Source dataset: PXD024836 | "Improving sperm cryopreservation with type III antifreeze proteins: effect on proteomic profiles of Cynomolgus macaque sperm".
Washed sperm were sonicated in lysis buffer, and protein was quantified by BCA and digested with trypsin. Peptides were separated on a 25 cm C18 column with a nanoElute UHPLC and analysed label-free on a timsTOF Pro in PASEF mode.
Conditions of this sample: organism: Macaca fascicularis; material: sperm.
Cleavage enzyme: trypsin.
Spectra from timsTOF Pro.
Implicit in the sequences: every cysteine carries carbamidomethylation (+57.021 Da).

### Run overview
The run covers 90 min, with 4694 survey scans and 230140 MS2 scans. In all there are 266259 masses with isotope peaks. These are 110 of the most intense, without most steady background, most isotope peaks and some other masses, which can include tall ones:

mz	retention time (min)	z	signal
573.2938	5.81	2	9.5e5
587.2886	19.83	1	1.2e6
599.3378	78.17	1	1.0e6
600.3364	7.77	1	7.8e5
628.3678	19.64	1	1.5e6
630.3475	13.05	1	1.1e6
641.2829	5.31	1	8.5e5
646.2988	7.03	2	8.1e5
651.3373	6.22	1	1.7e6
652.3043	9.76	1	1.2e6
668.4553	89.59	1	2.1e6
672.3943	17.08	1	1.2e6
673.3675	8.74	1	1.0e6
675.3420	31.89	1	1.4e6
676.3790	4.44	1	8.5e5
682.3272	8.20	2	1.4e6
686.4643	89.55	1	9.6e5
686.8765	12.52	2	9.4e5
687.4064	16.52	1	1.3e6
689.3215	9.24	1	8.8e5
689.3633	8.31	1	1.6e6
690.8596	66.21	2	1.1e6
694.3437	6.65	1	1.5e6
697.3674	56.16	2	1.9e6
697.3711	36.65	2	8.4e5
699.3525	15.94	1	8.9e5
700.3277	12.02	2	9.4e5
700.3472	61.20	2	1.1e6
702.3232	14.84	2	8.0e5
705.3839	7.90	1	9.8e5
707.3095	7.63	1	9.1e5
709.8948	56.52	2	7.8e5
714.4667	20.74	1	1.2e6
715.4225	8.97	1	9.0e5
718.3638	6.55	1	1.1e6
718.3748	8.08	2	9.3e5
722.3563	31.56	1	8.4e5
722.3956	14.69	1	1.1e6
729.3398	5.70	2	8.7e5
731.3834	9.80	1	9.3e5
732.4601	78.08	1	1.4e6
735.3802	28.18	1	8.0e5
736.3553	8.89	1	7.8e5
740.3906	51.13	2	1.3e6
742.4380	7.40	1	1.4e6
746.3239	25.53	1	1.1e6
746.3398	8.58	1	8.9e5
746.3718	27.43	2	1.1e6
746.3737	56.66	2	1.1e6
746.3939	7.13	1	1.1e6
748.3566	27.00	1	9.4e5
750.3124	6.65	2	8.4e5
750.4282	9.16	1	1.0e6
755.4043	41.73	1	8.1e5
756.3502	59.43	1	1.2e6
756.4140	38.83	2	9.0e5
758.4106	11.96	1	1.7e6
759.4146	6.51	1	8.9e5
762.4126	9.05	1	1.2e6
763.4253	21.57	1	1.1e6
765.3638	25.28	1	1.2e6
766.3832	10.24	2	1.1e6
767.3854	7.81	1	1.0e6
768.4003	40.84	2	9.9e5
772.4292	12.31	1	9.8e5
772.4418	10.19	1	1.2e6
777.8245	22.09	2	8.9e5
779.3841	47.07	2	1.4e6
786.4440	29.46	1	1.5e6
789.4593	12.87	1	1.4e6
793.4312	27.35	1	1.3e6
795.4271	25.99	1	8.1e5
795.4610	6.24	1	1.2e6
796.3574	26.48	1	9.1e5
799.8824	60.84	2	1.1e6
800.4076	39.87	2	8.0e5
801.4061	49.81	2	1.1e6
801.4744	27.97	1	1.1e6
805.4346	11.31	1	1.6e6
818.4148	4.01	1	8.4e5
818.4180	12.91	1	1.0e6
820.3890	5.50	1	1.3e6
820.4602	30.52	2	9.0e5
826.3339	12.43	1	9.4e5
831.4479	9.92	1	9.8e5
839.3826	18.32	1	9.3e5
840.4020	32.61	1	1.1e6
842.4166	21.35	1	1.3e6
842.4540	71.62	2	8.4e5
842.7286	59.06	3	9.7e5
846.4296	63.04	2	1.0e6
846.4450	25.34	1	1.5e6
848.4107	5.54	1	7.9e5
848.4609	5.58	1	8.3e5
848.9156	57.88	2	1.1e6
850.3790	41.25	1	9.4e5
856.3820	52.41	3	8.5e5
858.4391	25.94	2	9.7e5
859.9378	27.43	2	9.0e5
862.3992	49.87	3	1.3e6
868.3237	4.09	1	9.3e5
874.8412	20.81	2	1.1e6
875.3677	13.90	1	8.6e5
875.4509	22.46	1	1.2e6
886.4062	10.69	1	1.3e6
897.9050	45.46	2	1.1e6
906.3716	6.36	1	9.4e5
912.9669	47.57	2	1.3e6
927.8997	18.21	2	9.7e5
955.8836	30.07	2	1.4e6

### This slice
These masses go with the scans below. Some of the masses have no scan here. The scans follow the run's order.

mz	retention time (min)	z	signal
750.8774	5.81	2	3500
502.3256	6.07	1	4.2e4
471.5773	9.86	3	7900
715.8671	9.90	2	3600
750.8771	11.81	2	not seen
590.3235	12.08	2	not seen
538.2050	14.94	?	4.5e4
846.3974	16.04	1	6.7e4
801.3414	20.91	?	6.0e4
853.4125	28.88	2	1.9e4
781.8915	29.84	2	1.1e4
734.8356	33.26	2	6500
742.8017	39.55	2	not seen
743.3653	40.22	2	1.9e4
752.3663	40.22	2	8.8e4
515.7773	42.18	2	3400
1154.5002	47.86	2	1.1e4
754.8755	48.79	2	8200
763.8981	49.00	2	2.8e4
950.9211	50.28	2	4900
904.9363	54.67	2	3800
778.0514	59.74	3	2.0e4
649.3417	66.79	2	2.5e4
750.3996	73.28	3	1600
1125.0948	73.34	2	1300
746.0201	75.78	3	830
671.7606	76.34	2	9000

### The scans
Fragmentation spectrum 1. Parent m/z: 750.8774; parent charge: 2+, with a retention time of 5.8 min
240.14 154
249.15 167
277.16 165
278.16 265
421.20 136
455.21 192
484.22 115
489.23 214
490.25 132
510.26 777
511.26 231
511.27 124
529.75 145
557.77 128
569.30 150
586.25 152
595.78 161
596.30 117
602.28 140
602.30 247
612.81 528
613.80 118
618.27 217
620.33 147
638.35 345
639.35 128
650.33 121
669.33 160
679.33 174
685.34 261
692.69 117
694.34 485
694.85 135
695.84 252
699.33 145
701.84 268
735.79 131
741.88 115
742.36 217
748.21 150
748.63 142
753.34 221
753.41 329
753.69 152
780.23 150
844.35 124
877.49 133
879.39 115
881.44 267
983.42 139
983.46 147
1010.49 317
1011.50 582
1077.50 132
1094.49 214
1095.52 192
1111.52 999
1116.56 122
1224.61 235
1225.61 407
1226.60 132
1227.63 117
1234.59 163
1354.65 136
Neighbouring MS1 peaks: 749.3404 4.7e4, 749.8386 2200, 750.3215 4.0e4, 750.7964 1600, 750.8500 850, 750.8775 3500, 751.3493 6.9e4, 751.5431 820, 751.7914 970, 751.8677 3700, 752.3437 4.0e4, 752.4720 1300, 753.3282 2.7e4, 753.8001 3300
Leading candidate: IYITEENKPHEK (confidence 99%)
Annotated peaks: 510.26 (y4), 638.35 (y5), 881.44 (y7), 1010.49 (y8), 1111.52 (y9), 1224.61 (y10), 612.81 (y10++), 694.34 (y11++), 277.16 (b2), 620.33 (b5), 1225.61 (b10), 1354.65 (b11), 1094.49 (y9-NH3), 685.34 (y11-H2O++), 602.30 (b5-H2O), 669.33 (b11-NH3++), 741.88 (p-H2O++), 742.36 (p-NH3++)

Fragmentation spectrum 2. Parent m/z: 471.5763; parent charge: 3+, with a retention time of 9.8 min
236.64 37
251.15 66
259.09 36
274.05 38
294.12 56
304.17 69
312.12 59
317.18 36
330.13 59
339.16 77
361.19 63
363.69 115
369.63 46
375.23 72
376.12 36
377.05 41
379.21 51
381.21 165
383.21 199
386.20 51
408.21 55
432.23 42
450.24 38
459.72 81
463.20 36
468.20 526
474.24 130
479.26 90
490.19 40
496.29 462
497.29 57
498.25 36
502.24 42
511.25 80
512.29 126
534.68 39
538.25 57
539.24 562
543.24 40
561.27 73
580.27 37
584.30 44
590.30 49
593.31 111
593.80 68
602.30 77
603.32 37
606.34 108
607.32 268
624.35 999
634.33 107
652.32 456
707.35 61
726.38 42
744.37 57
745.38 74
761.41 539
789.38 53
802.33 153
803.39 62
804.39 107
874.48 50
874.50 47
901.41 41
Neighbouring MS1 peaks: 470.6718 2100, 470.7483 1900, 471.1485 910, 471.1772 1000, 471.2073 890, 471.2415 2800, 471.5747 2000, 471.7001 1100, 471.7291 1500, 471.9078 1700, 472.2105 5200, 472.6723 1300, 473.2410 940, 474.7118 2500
Leading candidate: QVE[-18.0106]EALHQLHAR (confidence 50%) or QVEE[-18.0106]ALHQLHAR (confidence 35%)
The doubt is over which residue is modified.
Annotated peaks (first sequence): 383.21 (y3), 496.29 (y4), 624.35 (y5), 761.41 (y6), 381.21 (y6++), 874.50 (y7), 593.31 (y10++), 339.16 (b3), 468.20 (b4), 539.24 (b5), 652.32 (b6), 789.38 (b7), 479.26 (y4-NH3), 607.32 (y5-NH3), 744.37 (y6-NH3), 584.30 (y10-H2O++), 634.33 (y11-NH3++), 386.20 (b7-H2O++), 511.25 (a5), 312.12 (internal E[-18.0106]EA), 379.21 (internal LHQ)

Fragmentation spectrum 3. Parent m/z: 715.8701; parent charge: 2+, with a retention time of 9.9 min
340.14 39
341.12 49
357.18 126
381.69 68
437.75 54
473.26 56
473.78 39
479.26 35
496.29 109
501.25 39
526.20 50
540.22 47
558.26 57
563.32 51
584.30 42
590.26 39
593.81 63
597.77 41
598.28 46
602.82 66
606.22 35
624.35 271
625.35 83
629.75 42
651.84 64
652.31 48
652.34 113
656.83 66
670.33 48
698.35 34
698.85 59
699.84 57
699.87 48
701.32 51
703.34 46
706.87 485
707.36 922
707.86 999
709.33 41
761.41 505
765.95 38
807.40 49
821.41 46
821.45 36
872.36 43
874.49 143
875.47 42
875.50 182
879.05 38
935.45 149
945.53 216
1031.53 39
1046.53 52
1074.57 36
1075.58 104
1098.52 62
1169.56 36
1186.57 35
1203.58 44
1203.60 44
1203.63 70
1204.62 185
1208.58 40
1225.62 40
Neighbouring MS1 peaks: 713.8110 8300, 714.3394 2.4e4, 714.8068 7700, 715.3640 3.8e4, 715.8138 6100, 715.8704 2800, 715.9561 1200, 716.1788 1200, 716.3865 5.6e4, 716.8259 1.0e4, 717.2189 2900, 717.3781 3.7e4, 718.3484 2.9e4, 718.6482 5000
Leading candidate: QVEEALHQLHAR (confidence 99%)
Annotated peaks: 496.29 (y4), 624.35 (y5), 761.41 (y6), 874.49 (y7), 437.75 (y7++), 945.53 (y8), 473.26 (y8++), 1074.57 (y9), 1203.63 (y10), 651.84 (y11++), 357.18 (b3), 670.33 (b6), 807.40 (b7), 935.45 (b8), 479.26 (y4-NH3), 1186.57 (y10-NH3), 340.14 (b3-NH3), 540.22 (b5-NH3), 652.31 (b6-H2O), 706.87 (p-H2O++), 707.36 (p-NH3++), 707.86 (p-NH3++ iso1)

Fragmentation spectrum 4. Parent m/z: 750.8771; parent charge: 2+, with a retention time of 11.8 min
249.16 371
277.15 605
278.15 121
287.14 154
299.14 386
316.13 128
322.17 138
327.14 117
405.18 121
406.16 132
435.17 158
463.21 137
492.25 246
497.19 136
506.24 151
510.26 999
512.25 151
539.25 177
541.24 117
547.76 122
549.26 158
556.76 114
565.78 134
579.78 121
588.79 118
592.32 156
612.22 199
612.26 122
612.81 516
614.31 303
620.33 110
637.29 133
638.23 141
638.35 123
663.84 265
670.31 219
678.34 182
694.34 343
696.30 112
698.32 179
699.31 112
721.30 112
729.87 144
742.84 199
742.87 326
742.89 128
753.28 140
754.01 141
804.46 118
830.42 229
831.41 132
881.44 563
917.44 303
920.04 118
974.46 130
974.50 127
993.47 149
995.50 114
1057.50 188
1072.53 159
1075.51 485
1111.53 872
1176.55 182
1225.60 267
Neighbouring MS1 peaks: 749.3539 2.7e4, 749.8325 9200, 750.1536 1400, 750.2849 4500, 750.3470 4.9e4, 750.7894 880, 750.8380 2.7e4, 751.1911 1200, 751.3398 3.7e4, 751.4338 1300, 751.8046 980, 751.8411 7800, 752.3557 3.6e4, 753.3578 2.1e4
The same precursor as scan 1, but 6 min later. Shared peaks include scan 1's b5, b10, y4, y5, y7, y9, y10++ and y11++.
Leading candidate: IYITEENKPHEK (confidence 99%)
Annotated peaks: 510.26 (y4), 638.35 (y5), 881.44 (y7), 1111.53 (y9), 612.81 (y10++), 694.34 (y11++), 277.15 (b2), 620.33 (b5), 1225.60 (b10), 492.25 (y4-H2O), 547.76 (y9-NH3++), 974.46 (b8-NH3), 249.16 (a2)

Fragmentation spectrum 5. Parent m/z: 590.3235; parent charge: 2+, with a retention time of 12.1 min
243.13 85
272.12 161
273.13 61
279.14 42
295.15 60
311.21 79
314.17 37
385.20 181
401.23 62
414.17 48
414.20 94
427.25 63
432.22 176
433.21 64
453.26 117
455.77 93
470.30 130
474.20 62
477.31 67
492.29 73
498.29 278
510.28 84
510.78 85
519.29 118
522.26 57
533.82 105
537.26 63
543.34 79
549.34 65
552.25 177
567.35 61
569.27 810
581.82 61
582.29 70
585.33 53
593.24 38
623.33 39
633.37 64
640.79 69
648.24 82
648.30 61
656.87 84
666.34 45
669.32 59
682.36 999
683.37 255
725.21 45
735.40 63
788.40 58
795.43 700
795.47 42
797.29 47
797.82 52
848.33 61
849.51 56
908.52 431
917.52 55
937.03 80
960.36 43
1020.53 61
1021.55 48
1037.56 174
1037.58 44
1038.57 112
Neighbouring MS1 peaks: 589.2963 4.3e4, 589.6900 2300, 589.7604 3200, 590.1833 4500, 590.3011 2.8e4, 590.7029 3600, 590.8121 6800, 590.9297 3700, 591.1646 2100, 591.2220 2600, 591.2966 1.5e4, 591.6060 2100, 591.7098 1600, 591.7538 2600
Leading candidate: AAELLLHQER (confidence 99%)
Annotated peaks: 432.22 (y3), 569.27 (y4), 682.36 (y5), 795.43 (y6), 908.52 (y7), 1037.56 (y8), 519.29 (y8++), 272.12 (b3), 385.20 (b4), 498.29 (b5), 414.20 (y3-H2O), 552.25 (y4-NH3), 1020.53 (y8-NH3), 510.28 (y8-H2O++), 314.17 (internal AEL), 477.31 (internal LLLH), 492.29 (internal LLHQ), 510.78 (y8-H2O++ iso1)

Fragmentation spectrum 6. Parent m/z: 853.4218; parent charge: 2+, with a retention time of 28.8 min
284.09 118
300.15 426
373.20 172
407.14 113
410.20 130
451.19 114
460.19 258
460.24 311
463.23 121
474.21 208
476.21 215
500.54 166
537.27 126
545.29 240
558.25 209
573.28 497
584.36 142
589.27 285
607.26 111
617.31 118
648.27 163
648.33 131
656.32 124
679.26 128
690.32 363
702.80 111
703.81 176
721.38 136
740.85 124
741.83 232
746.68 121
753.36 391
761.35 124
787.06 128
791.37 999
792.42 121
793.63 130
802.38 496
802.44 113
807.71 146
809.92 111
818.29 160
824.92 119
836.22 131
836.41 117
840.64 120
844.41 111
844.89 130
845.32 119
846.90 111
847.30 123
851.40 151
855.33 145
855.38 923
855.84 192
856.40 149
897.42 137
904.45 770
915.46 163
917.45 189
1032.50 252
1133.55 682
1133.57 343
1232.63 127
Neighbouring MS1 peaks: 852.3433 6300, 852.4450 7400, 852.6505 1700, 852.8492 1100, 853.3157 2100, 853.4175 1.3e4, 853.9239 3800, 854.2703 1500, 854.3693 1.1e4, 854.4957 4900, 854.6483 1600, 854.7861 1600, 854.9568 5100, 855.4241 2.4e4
Leading candidate: LSSDAVTQITTESPEK (confidence 99%)
Annotated peaks: 373.20 (y3), 460.24 (y4), 589.27 (y5), 690.32 (y6), 791.37 (y7), 904.45 (y8), 1032.50 (y9), 1133.57 (y10), 1232.63 (y11), 753.36 (y14++), 474.21 (b5), 573.28 (b6), 802.38 (b8), 915.46 (b9), 656.32 (b7-H2O), 545.29 (a6), 844.41 (p-H2O++), 844.89 (p-NH3++)

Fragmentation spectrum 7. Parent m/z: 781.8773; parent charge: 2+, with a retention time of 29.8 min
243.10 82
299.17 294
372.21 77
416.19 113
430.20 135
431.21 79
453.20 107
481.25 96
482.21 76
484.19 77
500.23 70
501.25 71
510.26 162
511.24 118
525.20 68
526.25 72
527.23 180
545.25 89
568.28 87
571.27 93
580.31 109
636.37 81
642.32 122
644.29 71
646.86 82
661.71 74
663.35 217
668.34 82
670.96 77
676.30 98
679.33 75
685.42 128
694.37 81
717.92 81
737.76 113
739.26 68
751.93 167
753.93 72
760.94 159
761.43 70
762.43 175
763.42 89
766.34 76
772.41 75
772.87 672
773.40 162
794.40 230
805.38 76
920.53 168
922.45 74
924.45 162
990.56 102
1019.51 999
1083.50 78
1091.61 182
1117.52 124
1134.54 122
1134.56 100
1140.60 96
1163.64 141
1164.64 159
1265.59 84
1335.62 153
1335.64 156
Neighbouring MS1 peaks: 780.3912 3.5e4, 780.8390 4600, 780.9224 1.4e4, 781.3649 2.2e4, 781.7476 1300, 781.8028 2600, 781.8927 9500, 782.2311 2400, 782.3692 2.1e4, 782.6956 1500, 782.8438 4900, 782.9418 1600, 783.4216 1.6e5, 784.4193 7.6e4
Leading candidate: QVAMNPQNTVFDAK (confidence 90%)
Annotated peaks: 794.40 (y7), 922.45 (y8), 1019.51 (y9), 510.26 (y9++), 1335.62 (y12), 299.17 (b3), 501.25 (y9-H2O++), 527.23 (b5-NH3), 772.87 (p-H2O++), 416.19 (internal VAMN)

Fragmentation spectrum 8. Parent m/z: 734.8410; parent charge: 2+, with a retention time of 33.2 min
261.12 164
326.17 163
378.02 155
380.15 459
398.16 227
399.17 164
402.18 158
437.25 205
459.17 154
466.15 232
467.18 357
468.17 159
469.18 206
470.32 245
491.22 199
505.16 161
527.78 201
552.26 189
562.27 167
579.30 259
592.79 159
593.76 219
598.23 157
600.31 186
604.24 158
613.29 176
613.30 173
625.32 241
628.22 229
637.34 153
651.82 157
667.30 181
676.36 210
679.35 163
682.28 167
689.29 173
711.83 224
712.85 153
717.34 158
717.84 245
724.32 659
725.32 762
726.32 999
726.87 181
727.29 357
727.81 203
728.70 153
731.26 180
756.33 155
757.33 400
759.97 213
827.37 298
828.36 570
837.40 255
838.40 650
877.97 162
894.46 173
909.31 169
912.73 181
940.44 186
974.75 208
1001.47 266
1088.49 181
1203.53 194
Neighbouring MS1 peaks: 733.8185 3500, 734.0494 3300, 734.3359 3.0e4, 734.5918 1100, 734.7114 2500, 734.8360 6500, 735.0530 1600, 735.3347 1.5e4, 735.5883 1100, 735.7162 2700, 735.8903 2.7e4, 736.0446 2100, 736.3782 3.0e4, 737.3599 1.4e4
Leading candidate: unassigned

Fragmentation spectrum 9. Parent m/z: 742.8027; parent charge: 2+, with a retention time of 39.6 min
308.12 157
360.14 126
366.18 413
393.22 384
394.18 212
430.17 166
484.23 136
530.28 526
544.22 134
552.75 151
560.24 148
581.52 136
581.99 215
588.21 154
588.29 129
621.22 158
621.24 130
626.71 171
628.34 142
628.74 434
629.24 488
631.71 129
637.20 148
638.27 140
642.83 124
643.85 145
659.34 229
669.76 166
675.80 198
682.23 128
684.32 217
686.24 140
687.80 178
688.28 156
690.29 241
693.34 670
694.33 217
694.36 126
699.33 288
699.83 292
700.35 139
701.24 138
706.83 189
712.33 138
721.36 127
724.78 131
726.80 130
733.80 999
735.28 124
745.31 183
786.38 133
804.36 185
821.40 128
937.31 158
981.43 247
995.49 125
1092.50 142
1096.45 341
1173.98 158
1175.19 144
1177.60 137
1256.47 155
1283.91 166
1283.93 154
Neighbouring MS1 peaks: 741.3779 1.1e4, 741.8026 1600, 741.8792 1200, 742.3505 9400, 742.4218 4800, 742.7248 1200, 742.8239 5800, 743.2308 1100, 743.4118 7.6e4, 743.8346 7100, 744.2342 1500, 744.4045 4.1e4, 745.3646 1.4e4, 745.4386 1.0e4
Leading candidate: EVCDCQYHFAR (confidence 99%)
Annotated peaks: 393.22 (y3), 530.28 (y4), 693.34 (y5), 821.40 (y6), 981.43 (y7), 1096.45 (y8), 1256.47 (y9), 628.74 (y9++), 804.36 (y6-NH3), 669.76 (y10-NH3++), 937.31 (b7-H2O), 733.80 (p-H2O++), 629.24 (y9++ iso1)

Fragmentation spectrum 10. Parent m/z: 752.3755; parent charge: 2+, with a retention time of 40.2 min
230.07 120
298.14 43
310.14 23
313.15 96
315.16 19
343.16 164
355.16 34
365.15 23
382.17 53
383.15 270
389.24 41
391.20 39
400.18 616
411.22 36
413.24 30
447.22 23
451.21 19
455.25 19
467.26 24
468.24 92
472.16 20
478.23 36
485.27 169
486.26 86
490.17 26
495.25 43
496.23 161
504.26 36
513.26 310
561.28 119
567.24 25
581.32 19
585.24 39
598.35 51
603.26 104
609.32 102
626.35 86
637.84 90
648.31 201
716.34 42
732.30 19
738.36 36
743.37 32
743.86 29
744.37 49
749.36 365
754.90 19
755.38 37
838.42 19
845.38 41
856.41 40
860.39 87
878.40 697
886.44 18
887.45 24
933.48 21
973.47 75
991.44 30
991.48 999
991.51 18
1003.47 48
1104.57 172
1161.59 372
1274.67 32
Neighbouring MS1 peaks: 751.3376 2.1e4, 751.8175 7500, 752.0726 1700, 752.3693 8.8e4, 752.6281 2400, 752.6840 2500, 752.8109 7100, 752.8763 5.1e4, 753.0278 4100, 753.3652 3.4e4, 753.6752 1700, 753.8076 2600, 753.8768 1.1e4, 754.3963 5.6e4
Leading candidate: DNLGIIETSGDIEK (confidence 99%)
Annotated peaks: 389.24 (y3), 504.26 (y4), 561.28 (y5), 648.31 (y6), 749.36 (y7), 878.40 (y8), 991.48 (y9), 1104.57 (y10), 1161.59 (y11), 1274.67 (y12), 637.84 (y12++), 230.07 (b2), 343.16 (b3), 400.18 (b4), 513.26 (b5), 626.35 (b6), 755.38 (b7), 860.39 (y8-H2O), 973.47 (y9-H2O), 382.17 (b4-H2O), 383.15 (b4-NH3), 495.25 (b5-H2O), 496.23 (b5-NH3), 609.32 (b6-NH3), 738.36 (b7-NH3), 838.42 (b8-H2O), 315.16 (a3), 485.27 (a5), 598.35 (a6), 743.37 (p-H2O++), 743.86 (p-NH3++), 413.24 (internal GIIE)

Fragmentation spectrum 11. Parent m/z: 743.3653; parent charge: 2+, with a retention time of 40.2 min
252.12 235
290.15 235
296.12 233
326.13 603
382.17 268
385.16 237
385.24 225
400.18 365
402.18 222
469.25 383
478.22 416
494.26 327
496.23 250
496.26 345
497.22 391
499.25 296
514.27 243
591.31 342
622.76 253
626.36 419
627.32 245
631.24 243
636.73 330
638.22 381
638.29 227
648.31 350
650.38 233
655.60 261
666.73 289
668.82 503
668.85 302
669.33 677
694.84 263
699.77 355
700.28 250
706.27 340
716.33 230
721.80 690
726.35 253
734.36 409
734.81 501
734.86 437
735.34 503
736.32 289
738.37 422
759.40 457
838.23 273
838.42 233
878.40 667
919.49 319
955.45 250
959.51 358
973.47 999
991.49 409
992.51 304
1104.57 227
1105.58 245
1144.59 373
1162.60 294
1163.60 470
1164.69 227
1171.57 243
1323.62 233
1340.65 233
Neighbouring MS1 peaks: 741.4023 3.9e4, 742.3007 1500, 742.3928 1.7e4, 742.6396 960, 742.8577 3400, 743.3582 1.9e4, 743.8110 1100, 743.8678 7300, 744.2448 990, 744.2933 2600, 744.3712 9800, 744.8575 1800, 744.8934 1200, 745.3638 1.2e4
Leading candidate: D[-18.0106]NLGIIETSGDIEK (confidence 35%)
Annotated peaks: 648.31 (y6), 878.40 (y8), 1104.57 (y10), 382.17 (b4), 838.42 (b8), 973.47 (y9-H2O), 478.22 (b5-NH3), 591.31 (b6-NH3), 734.36 (p-H2O++), 734.86 (p-NH3++)

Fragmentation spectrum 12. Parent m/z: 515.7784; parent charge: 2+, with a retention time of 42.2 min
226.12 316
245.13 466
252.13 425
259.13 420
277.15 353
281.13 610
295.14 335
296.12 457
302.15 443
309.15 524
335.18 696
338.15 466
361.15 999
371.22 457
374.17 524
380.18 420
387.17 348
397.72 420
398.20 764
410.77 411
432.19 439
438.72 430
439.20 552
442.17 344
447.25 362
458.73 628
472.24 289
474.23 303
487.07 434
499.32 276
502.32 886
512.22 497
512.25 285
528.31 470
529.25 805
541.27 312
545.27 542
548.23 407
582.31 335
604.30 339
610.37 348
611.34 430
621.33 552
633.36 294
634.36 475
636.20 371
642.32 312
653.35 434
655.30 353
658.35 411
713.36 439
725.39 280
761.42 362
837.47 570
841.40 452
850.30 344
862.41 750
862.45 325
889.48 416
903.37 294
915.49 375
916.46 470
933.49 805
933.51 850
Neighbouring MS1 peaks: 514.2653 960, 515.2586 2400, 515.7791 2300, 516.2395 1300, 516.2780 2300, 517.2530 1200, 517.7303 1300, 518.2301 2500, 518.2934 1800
Leading candidate: PATQMLLEK (confidence 98%)
Annotated peaks: 502.32 (y4), 633.36 (y5), 761.42 (y6), 933.51 (y8), 398.20 (b4), 529.25 (b5), 642.32 (b6), 259.13 (y2-NH3), 915.49 (y8-H2O), 252.13 (b3-H2O), 512.22 (b5-NH3), 361.15 (internal TQM), 432.19 (internal ATQM)

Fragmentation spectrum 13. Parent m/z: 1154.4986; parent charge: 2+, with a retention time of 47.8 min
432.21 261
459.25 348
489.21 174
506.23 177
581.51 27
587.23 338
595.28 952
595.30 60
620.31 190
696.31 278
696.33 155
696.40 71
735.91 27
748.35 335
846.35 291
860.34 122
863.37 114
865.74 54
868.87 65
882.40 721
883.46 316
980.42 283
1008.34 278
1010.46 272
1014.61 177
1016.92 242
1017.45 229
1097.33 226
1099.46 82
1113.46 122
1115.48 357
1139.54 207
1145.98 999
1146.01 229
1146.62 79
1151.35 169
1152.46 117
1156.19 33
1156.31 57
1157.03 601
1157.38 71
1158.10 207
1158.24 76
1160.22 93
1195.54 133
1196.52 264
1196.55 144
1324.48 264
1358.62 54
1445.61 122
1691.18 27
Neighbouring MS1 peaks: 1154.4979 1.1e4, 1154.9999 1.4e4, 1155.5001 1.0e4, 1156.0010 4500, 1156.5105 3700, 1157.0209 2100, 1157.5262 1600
Leading candidate: YLNDLEDSYGQQWTYEQR (confidence 99%)
Annotated peaks: 432.21 (y3), 595.28 (y4), 696.33 (y5), 882.40 (y6), 1010.46 (y7), 1195.54 (y9), 1358.62 (y10), 1445.61 (y11), 506.23 (b4), 748.35 (b6), 863.37 (b7), 1113.46 (b9), 846.35 (b7-NH3), 1152.46 (b10-H2O), 1145.98 (p-NH3++), 1196.55 (y9 iso1)

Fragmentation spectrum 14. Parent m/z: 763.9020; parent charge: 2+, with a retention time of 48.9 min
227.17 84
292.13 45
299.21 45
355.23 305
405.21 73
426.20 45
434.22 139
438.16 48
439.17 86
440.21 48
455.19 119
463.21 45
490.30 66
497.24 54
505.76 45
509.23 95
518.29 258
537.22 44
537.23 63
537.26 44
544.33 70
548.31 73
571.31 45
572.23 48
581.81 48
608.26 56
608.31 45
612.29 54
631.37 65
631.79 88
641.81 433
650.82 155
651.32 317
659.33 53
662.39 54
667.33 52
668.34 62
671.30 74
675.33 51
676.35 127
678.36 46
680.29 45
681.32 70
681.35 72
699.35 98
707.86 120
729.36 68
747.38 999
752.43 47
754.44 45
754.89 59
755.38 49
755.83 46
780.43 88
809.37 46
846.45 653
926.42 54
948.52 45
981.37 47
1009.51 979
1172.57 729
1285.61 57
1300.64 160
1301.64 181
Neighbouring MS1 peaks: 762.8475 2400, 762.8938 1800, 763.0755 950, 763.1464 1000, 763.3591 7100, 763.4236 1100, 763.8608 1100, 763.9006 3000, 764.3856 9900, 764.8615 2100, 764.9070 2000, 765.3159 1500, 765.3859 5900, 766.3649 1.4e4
Leading candidate: ILQYYVAELDATK (confidence 99%)
Annotated peaks: 434.22 (y4), 676.35 (y6), 747.38 (y7), 846.45 (y8), 1009.51 (y9), 1172.57 (y10), 1300.64 (y11), 650.82 (y11++), 227.17 (b2), 355.23 (b3), 518.29 (b4), 681.35 (b5), 780.43 (b6), 659.33 (y6-NH3), 729.36 (y7-H2O), 641.81 (y11-H2O++), 490.30 (a4), 754.89 (p-H2O++), 755.38 (p-NH3++), 405.21 (internal LQY), 426.20 (internal YYV), 455.19 (internal QYY), 497.24 (internal YYVA), 1301.64 (y11 iso1)

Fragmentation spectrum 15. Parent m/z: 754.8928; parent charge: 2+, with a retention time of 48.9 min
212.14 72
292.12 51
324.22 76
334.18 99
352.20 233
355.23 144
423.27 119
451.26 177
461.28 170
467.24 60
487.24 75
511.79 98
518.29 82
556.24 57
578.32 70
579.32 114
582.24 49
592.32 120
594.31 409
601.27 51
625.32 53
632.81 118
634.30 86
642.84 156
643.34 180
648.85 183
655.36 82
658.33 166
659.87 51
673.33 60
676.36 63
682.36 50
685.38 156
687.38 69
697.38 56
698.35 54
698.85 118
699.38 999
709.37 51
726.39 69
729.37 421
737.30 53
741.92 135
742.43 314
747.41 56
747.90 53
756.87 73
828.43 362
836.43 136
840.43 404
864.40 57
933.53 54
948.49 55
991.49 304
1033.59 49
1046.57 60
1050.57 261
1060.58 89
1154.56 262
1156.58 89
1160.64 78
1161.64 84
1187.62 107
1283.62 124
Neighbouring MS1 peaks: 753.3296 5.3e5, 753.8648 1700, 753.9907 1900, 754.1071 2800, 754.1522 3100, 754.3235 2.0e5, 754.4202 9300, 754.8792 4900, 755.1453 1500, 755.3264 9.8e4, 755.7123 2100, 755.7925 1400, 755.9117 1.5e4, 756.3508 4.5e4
Against scan 14, the neutral mass is about 18.02 Da lighter. The peaks in common include that scan's b3 and b4. Shifted by that mass: scan 14's y6 to 658.33, y7 to 729.37, y8 to 828.43, y9 to 991.49, y10 to 1154.56.
Leading candidate: ILQYYVAELDAT[-18.0106]K (confidence 50%) or ILQYYVAELD[-18.0106]ATK (confidence 20%) or ILQYYVAE[-18.0106]LDATK (confidence 15%)
The doubt is over which residue is modified.
Annotated peaks (first sequence): 658.33 (y6), 729.37 (y7), 828.43 (y8), 991.49 (y9), 1154.56 (y10), 698.35 (y12++), 355.23 (b3), 518.29 (b4), 212.14 (y2-H2O), 632.81 (y11-H2O++)

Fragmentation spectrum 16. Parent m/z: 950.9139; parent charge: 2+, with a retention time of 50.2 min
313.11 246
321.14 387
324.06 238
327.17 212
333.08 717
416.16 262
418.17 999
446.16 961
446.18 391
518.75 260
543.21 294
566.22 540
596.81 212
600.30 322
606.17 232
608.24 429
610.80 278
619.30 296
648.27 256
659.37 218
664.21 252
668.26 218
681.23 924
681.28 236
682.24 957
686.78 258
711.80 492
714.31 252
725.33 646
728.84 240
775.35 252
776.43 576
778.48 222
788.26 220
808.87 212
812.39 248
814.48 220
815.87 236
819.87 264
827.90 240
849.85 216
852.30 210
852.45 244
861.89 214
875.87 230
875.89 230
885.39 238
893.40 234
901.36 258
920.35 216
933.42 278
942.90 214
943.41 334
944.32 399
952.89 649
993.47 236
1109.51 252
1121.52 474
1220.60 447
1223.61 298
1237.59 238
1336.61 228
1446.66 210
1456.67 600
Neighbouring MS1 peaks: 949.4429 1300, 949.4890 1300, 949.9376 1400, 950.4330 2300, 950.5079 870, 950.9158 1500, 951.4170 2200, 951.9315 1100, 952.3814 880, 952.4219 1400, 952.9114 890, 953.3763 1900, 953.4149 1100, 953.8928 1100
Leading candidate: DCGIPLSHLQVDGGMTSN (confidence 99%)
Annotated peaks: 321.14 (y3), 566.22 (y6), 681.23 (y7), 893.40 (y17++), 333.08 (b3), 446.16 (b4), 543.21 (b5), 993.47 (b9), 1121.52 (b10), 1220.60 (b11), 610.80 (b11++), 725.33 (b14++), 664.21 (y7-NH3), 875.89 (b17-H2O++), 418.17 (a4)

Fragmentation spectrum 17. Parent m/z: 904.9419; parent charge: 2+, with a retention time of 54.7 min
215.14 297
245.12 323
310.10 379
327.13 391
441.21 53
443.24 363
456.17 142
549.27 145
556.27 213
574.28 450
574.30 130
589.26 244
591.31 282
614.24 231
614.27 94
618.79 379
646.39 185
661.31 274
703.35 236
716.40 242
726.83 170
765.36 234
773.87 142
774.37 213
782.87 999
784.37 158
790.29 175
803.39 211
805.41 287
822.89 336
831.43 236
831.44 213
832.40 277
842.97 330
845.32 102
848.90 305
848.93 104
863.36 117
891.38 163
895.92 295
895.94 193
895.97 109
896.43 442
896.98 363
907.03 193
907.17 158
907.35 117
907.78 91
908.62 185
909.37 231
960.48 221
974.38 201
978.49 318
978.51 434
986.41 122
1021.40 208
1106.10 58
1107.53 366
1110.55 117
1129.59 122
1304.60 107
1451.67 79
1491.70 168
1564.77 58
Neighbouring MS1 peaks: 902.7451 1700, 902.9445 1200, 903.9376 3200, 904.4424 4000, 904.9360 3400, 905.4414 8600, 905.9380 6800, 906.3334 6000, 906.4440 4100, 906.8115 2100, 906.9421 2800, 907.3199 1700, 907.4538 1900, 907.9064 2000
Leading candidate: LMLESQEFDHFLATK (confidence 99%)
Annotated peaks: 716.40 (y6), 831.44 (y7), 978.51 (y8), 1107.53 (y9), 1451.67 (y12), 1564.77 (y13), 782.87 (y13++), 574.28 (b5), 960.48 (y8-H2O), 1304.60 (y11-H2O), 773.87 (y13-H2O++), 774.37 (y13-NH3++), 556.27 (b5-H2O), 822.89 (b14-H2O++), 895.94 (p-H2O++), 896.43 (p-NH3++)

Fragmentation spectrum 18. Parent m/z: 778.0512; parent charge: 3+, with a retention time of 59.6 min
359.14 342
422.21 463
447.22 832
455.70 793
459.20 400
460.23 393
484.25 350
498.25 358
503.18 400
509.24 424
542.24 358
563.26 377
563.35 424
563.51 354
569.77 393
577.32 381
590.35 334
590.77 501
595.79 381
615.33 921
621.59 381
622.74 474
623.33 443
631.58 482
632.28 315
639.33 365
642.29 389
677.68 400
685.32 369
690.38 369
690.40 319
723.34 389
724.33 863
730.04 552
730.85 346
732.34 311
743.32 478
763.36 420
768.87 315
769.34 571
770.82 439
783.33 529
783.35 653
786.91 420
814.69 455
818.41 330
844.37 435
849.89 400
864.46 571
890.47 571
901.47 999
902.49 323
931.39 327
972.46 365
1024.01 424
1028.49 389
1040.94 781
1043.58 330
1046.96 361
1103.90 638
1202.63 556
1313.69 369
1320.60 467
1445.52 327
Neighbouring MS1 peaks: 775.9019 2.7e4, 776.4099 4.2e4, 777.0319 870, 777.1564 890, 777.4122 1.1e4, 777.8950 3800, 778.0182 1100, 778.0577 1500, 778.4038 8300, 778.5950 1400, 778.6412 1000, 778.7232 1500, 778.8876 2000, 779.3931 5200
Leading candidate: GEVPCTVTTASPLEEATLSELK (confidence 60%)
Annotated peaks: 690.40 (y6), 890.47 (y8), 615.33 (y11++), 1024.01 (y19++), 844.37 (b8), 786.91 (y15-NH3++)

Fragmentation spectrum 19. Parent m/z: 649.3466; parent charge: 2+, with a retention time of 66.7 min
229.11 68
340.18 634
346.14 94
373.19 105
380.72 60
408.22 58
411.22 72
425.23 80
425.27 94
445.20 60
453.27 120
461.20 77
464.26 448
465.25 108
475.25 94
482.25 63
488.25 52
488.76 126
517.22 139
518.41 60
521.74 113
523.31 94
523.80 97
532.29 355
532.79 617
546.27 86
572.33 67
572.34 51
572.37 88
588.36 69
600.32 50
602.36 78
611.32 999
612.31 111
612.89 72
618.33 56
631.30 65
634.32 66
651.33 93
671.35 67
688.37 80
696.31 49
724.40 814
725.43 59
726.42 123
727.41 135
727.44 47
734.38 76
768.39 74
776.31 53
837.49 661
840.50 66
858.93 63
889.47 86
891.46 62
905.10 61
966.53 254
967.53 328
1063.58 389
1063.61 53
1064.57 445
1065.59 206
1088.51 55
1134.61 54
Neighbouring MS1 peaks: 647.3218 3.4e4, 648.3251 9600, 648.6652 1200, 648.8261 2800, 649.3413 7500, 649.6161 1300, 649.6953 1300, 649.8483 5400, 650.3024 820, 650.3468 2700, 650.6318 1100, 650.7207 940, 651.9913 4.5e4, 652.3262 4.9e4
Leading candidate: YAPELLFFAAR (confidence 99%)
Annotated peaks: 464.26 (y4), 611.32 (y5), 724.40 (y6), 837.49 (y7), 966.53 (y8), 1063.58 (y9), 532.29 (y9++), 1134.61 (y10), 461.20 (b4), 340.18 (internal PEL), 408.22 (internal LFF), 411.22 (internal APEL)

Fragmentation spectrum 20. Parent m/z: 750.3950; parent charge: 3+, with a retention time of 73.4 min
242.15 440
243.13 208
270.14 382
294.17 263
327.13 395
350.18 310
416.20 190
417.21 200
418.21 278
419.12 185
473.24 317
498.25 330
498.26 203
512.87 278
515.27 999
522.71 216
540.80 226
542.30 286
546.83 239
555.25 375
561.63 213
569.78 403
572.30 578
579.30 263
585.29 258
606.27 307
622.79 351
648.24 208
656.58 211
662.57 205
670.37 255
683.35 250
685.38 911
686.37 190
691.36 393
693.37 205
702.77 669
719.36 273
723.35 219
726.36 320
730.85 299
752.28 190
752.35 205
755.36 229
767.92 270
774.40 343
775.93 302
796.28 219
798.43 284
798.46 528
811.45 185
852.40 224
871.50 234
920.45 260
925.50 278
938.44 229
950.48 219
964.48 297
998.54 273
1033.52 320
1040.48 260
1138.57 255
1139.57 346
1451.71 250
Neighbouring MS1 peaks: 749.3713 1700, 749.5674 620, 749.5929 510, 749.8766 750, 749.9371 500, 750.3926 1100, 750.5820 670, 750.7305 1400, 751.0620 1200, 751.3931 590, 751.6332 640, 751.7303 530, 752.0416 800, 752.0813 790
Leading candidate: TSVQVPSPAN[+0.9840]GVIEALLVPDGGK (confidence 85%)
Annotated peaks: 473.24 (y5), 572.30 (y6), 685.38 (y7), 798.46 (y8), 998.54 (y10), 775.93 (y16++), 515.27 (b5), 1138.57 (b12), 1451.71 (b15), 270.14 (b3-H2O), 498.25 (b5-NH3), 964.48 (b10-H2O), 1139.57 (b12 iso1)

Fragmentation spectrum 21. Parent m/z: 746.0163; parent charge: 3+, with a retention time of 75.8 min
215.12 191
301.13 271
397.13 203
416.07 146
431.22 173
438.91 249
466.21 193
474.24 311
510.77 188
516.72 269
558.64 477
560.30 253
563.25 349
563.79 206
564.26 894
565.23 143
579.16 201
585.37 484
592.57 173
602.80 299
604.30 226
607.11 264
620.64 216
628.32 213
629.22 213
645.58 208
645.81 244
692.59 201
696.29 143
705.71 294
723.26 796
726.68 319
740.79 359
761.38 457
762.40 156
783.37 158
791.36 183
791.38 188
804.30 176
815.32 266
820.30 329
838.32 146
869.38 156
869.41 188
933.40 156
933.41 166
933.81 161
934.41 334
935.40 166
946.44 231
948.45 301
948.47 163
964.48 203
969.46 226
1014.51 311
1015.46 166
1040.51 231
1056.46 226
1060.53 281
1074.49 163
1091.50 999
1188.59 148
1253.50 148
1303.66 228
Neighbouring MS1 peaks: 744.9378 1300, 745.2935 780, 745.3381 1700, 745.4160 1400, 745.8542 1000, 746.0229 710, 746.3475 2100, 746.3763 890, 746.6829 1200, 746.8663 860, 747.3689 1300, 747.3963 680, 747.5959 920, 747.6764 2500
Leading candidate: YGPM[+15.9949]EEPLVIEK[+43.0058]DLPHYF (confidence 40%)
Annotated peaks: 466.21 (y3), 563.25 (y4), 791.38 (y6), 1091.50 (y8), 602.80 (y9++), 1303.66 (y10), 723.26 (b6), 820.30 (b7), 933.40 (b8), 1074.49 (y8-NH3)

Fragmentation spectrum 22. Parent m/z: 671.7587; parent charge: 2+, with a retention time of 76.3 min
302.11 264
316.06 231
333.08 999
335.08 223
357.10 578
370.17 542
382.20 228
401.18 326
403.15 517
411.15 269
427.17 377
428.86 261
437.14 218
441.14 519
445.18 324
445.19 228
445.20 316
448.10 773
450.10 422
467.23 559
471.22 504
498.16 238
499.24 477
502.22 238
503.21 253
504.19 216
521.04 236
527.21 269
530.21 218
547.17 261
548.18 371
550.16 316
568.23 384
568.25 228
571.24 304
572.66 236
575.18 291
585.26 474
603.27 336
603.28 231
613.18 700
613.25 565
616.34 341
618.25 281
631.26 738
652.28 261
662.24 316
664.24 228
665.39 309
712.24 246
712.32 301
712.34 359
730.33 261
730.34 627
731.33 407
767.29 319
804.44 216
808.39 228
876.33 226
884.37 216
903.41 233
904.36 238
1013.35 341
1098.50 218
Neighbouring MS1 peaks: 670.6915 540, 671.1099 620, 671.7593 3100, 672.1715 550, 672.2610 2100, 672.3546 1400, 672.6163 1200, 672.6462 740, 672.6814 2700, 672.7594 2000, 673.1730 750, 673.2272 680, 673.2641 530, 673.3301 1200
Leading candidate: DLTDWVDGCDF (confidence 99%)
Annotated peaks: 441.14 (y3), 498.16 (y4), 613.18 (y5), 1013.35 (y8), 445.19 (b4), 631.26 (b5), 730.33 (b6), 427.17 (b4-H2O), 613.25 (b5-H2O), 712.32 (b6-H2O), 884.37 (b8-H2O), 603.27 (a5), 333.08 (internal DGC), 403.15 (internal TDW), 502.22 (internal TDWV)

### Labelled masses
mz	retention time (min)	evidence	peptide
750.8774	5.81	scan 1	IYITEENKPHEK
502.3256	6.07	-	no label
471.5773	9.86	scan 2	QVE[-18.0106]EALHQLHAR (site uncertain)
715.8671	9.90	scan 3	QVEEALHQLHAR
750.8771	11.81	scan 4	IYITEENKPHEK
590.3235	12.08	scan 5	AAELLLHQER
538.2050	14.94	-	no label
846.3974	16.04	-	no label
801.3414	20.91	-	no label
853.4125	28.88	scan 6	LSSDAVTQITTESPEK
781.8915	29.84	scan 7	QVAMNPQNTVFDAK
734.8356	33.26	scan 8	no label
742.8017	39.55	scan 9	EVCDCQYHFAR
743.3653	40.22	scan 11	D[-18.0106]NLGIIETSGDIEK (only a guess)
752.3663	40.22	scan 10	DNLGIIETSGDIEK
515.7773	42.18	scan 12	PATQMLLEK
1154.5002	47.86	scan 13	YLNDLEDSYGQQWTYEQR
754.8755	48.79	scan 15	ILQYYVAELDAT[-18.0106]K (site uncertain)
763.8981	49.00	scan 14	ILQYYVAELDATK
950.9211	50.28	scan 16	DCGIPLSHLQVDGGMTSN
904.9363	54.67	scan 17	LMLESQEFDHFLATK
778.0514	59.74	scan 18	GEVPCTVTTASPLEEATLSELK (uncertain)
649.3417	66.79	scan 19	YAPELLFFAAR
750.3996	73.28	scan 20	TSVQVPSPAN[+0.9840]GVIEALLVPDGGK
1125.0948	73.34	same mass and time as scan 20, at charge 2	TSVQVPSPAN[+0.9840]GVIEALLVPDGGK
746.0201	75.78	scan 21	YGPM[+15.9949]EEPLVIEK[+43.0058]DLPHYF (only a guess)
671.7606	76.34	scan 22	DLTDWVDGCDF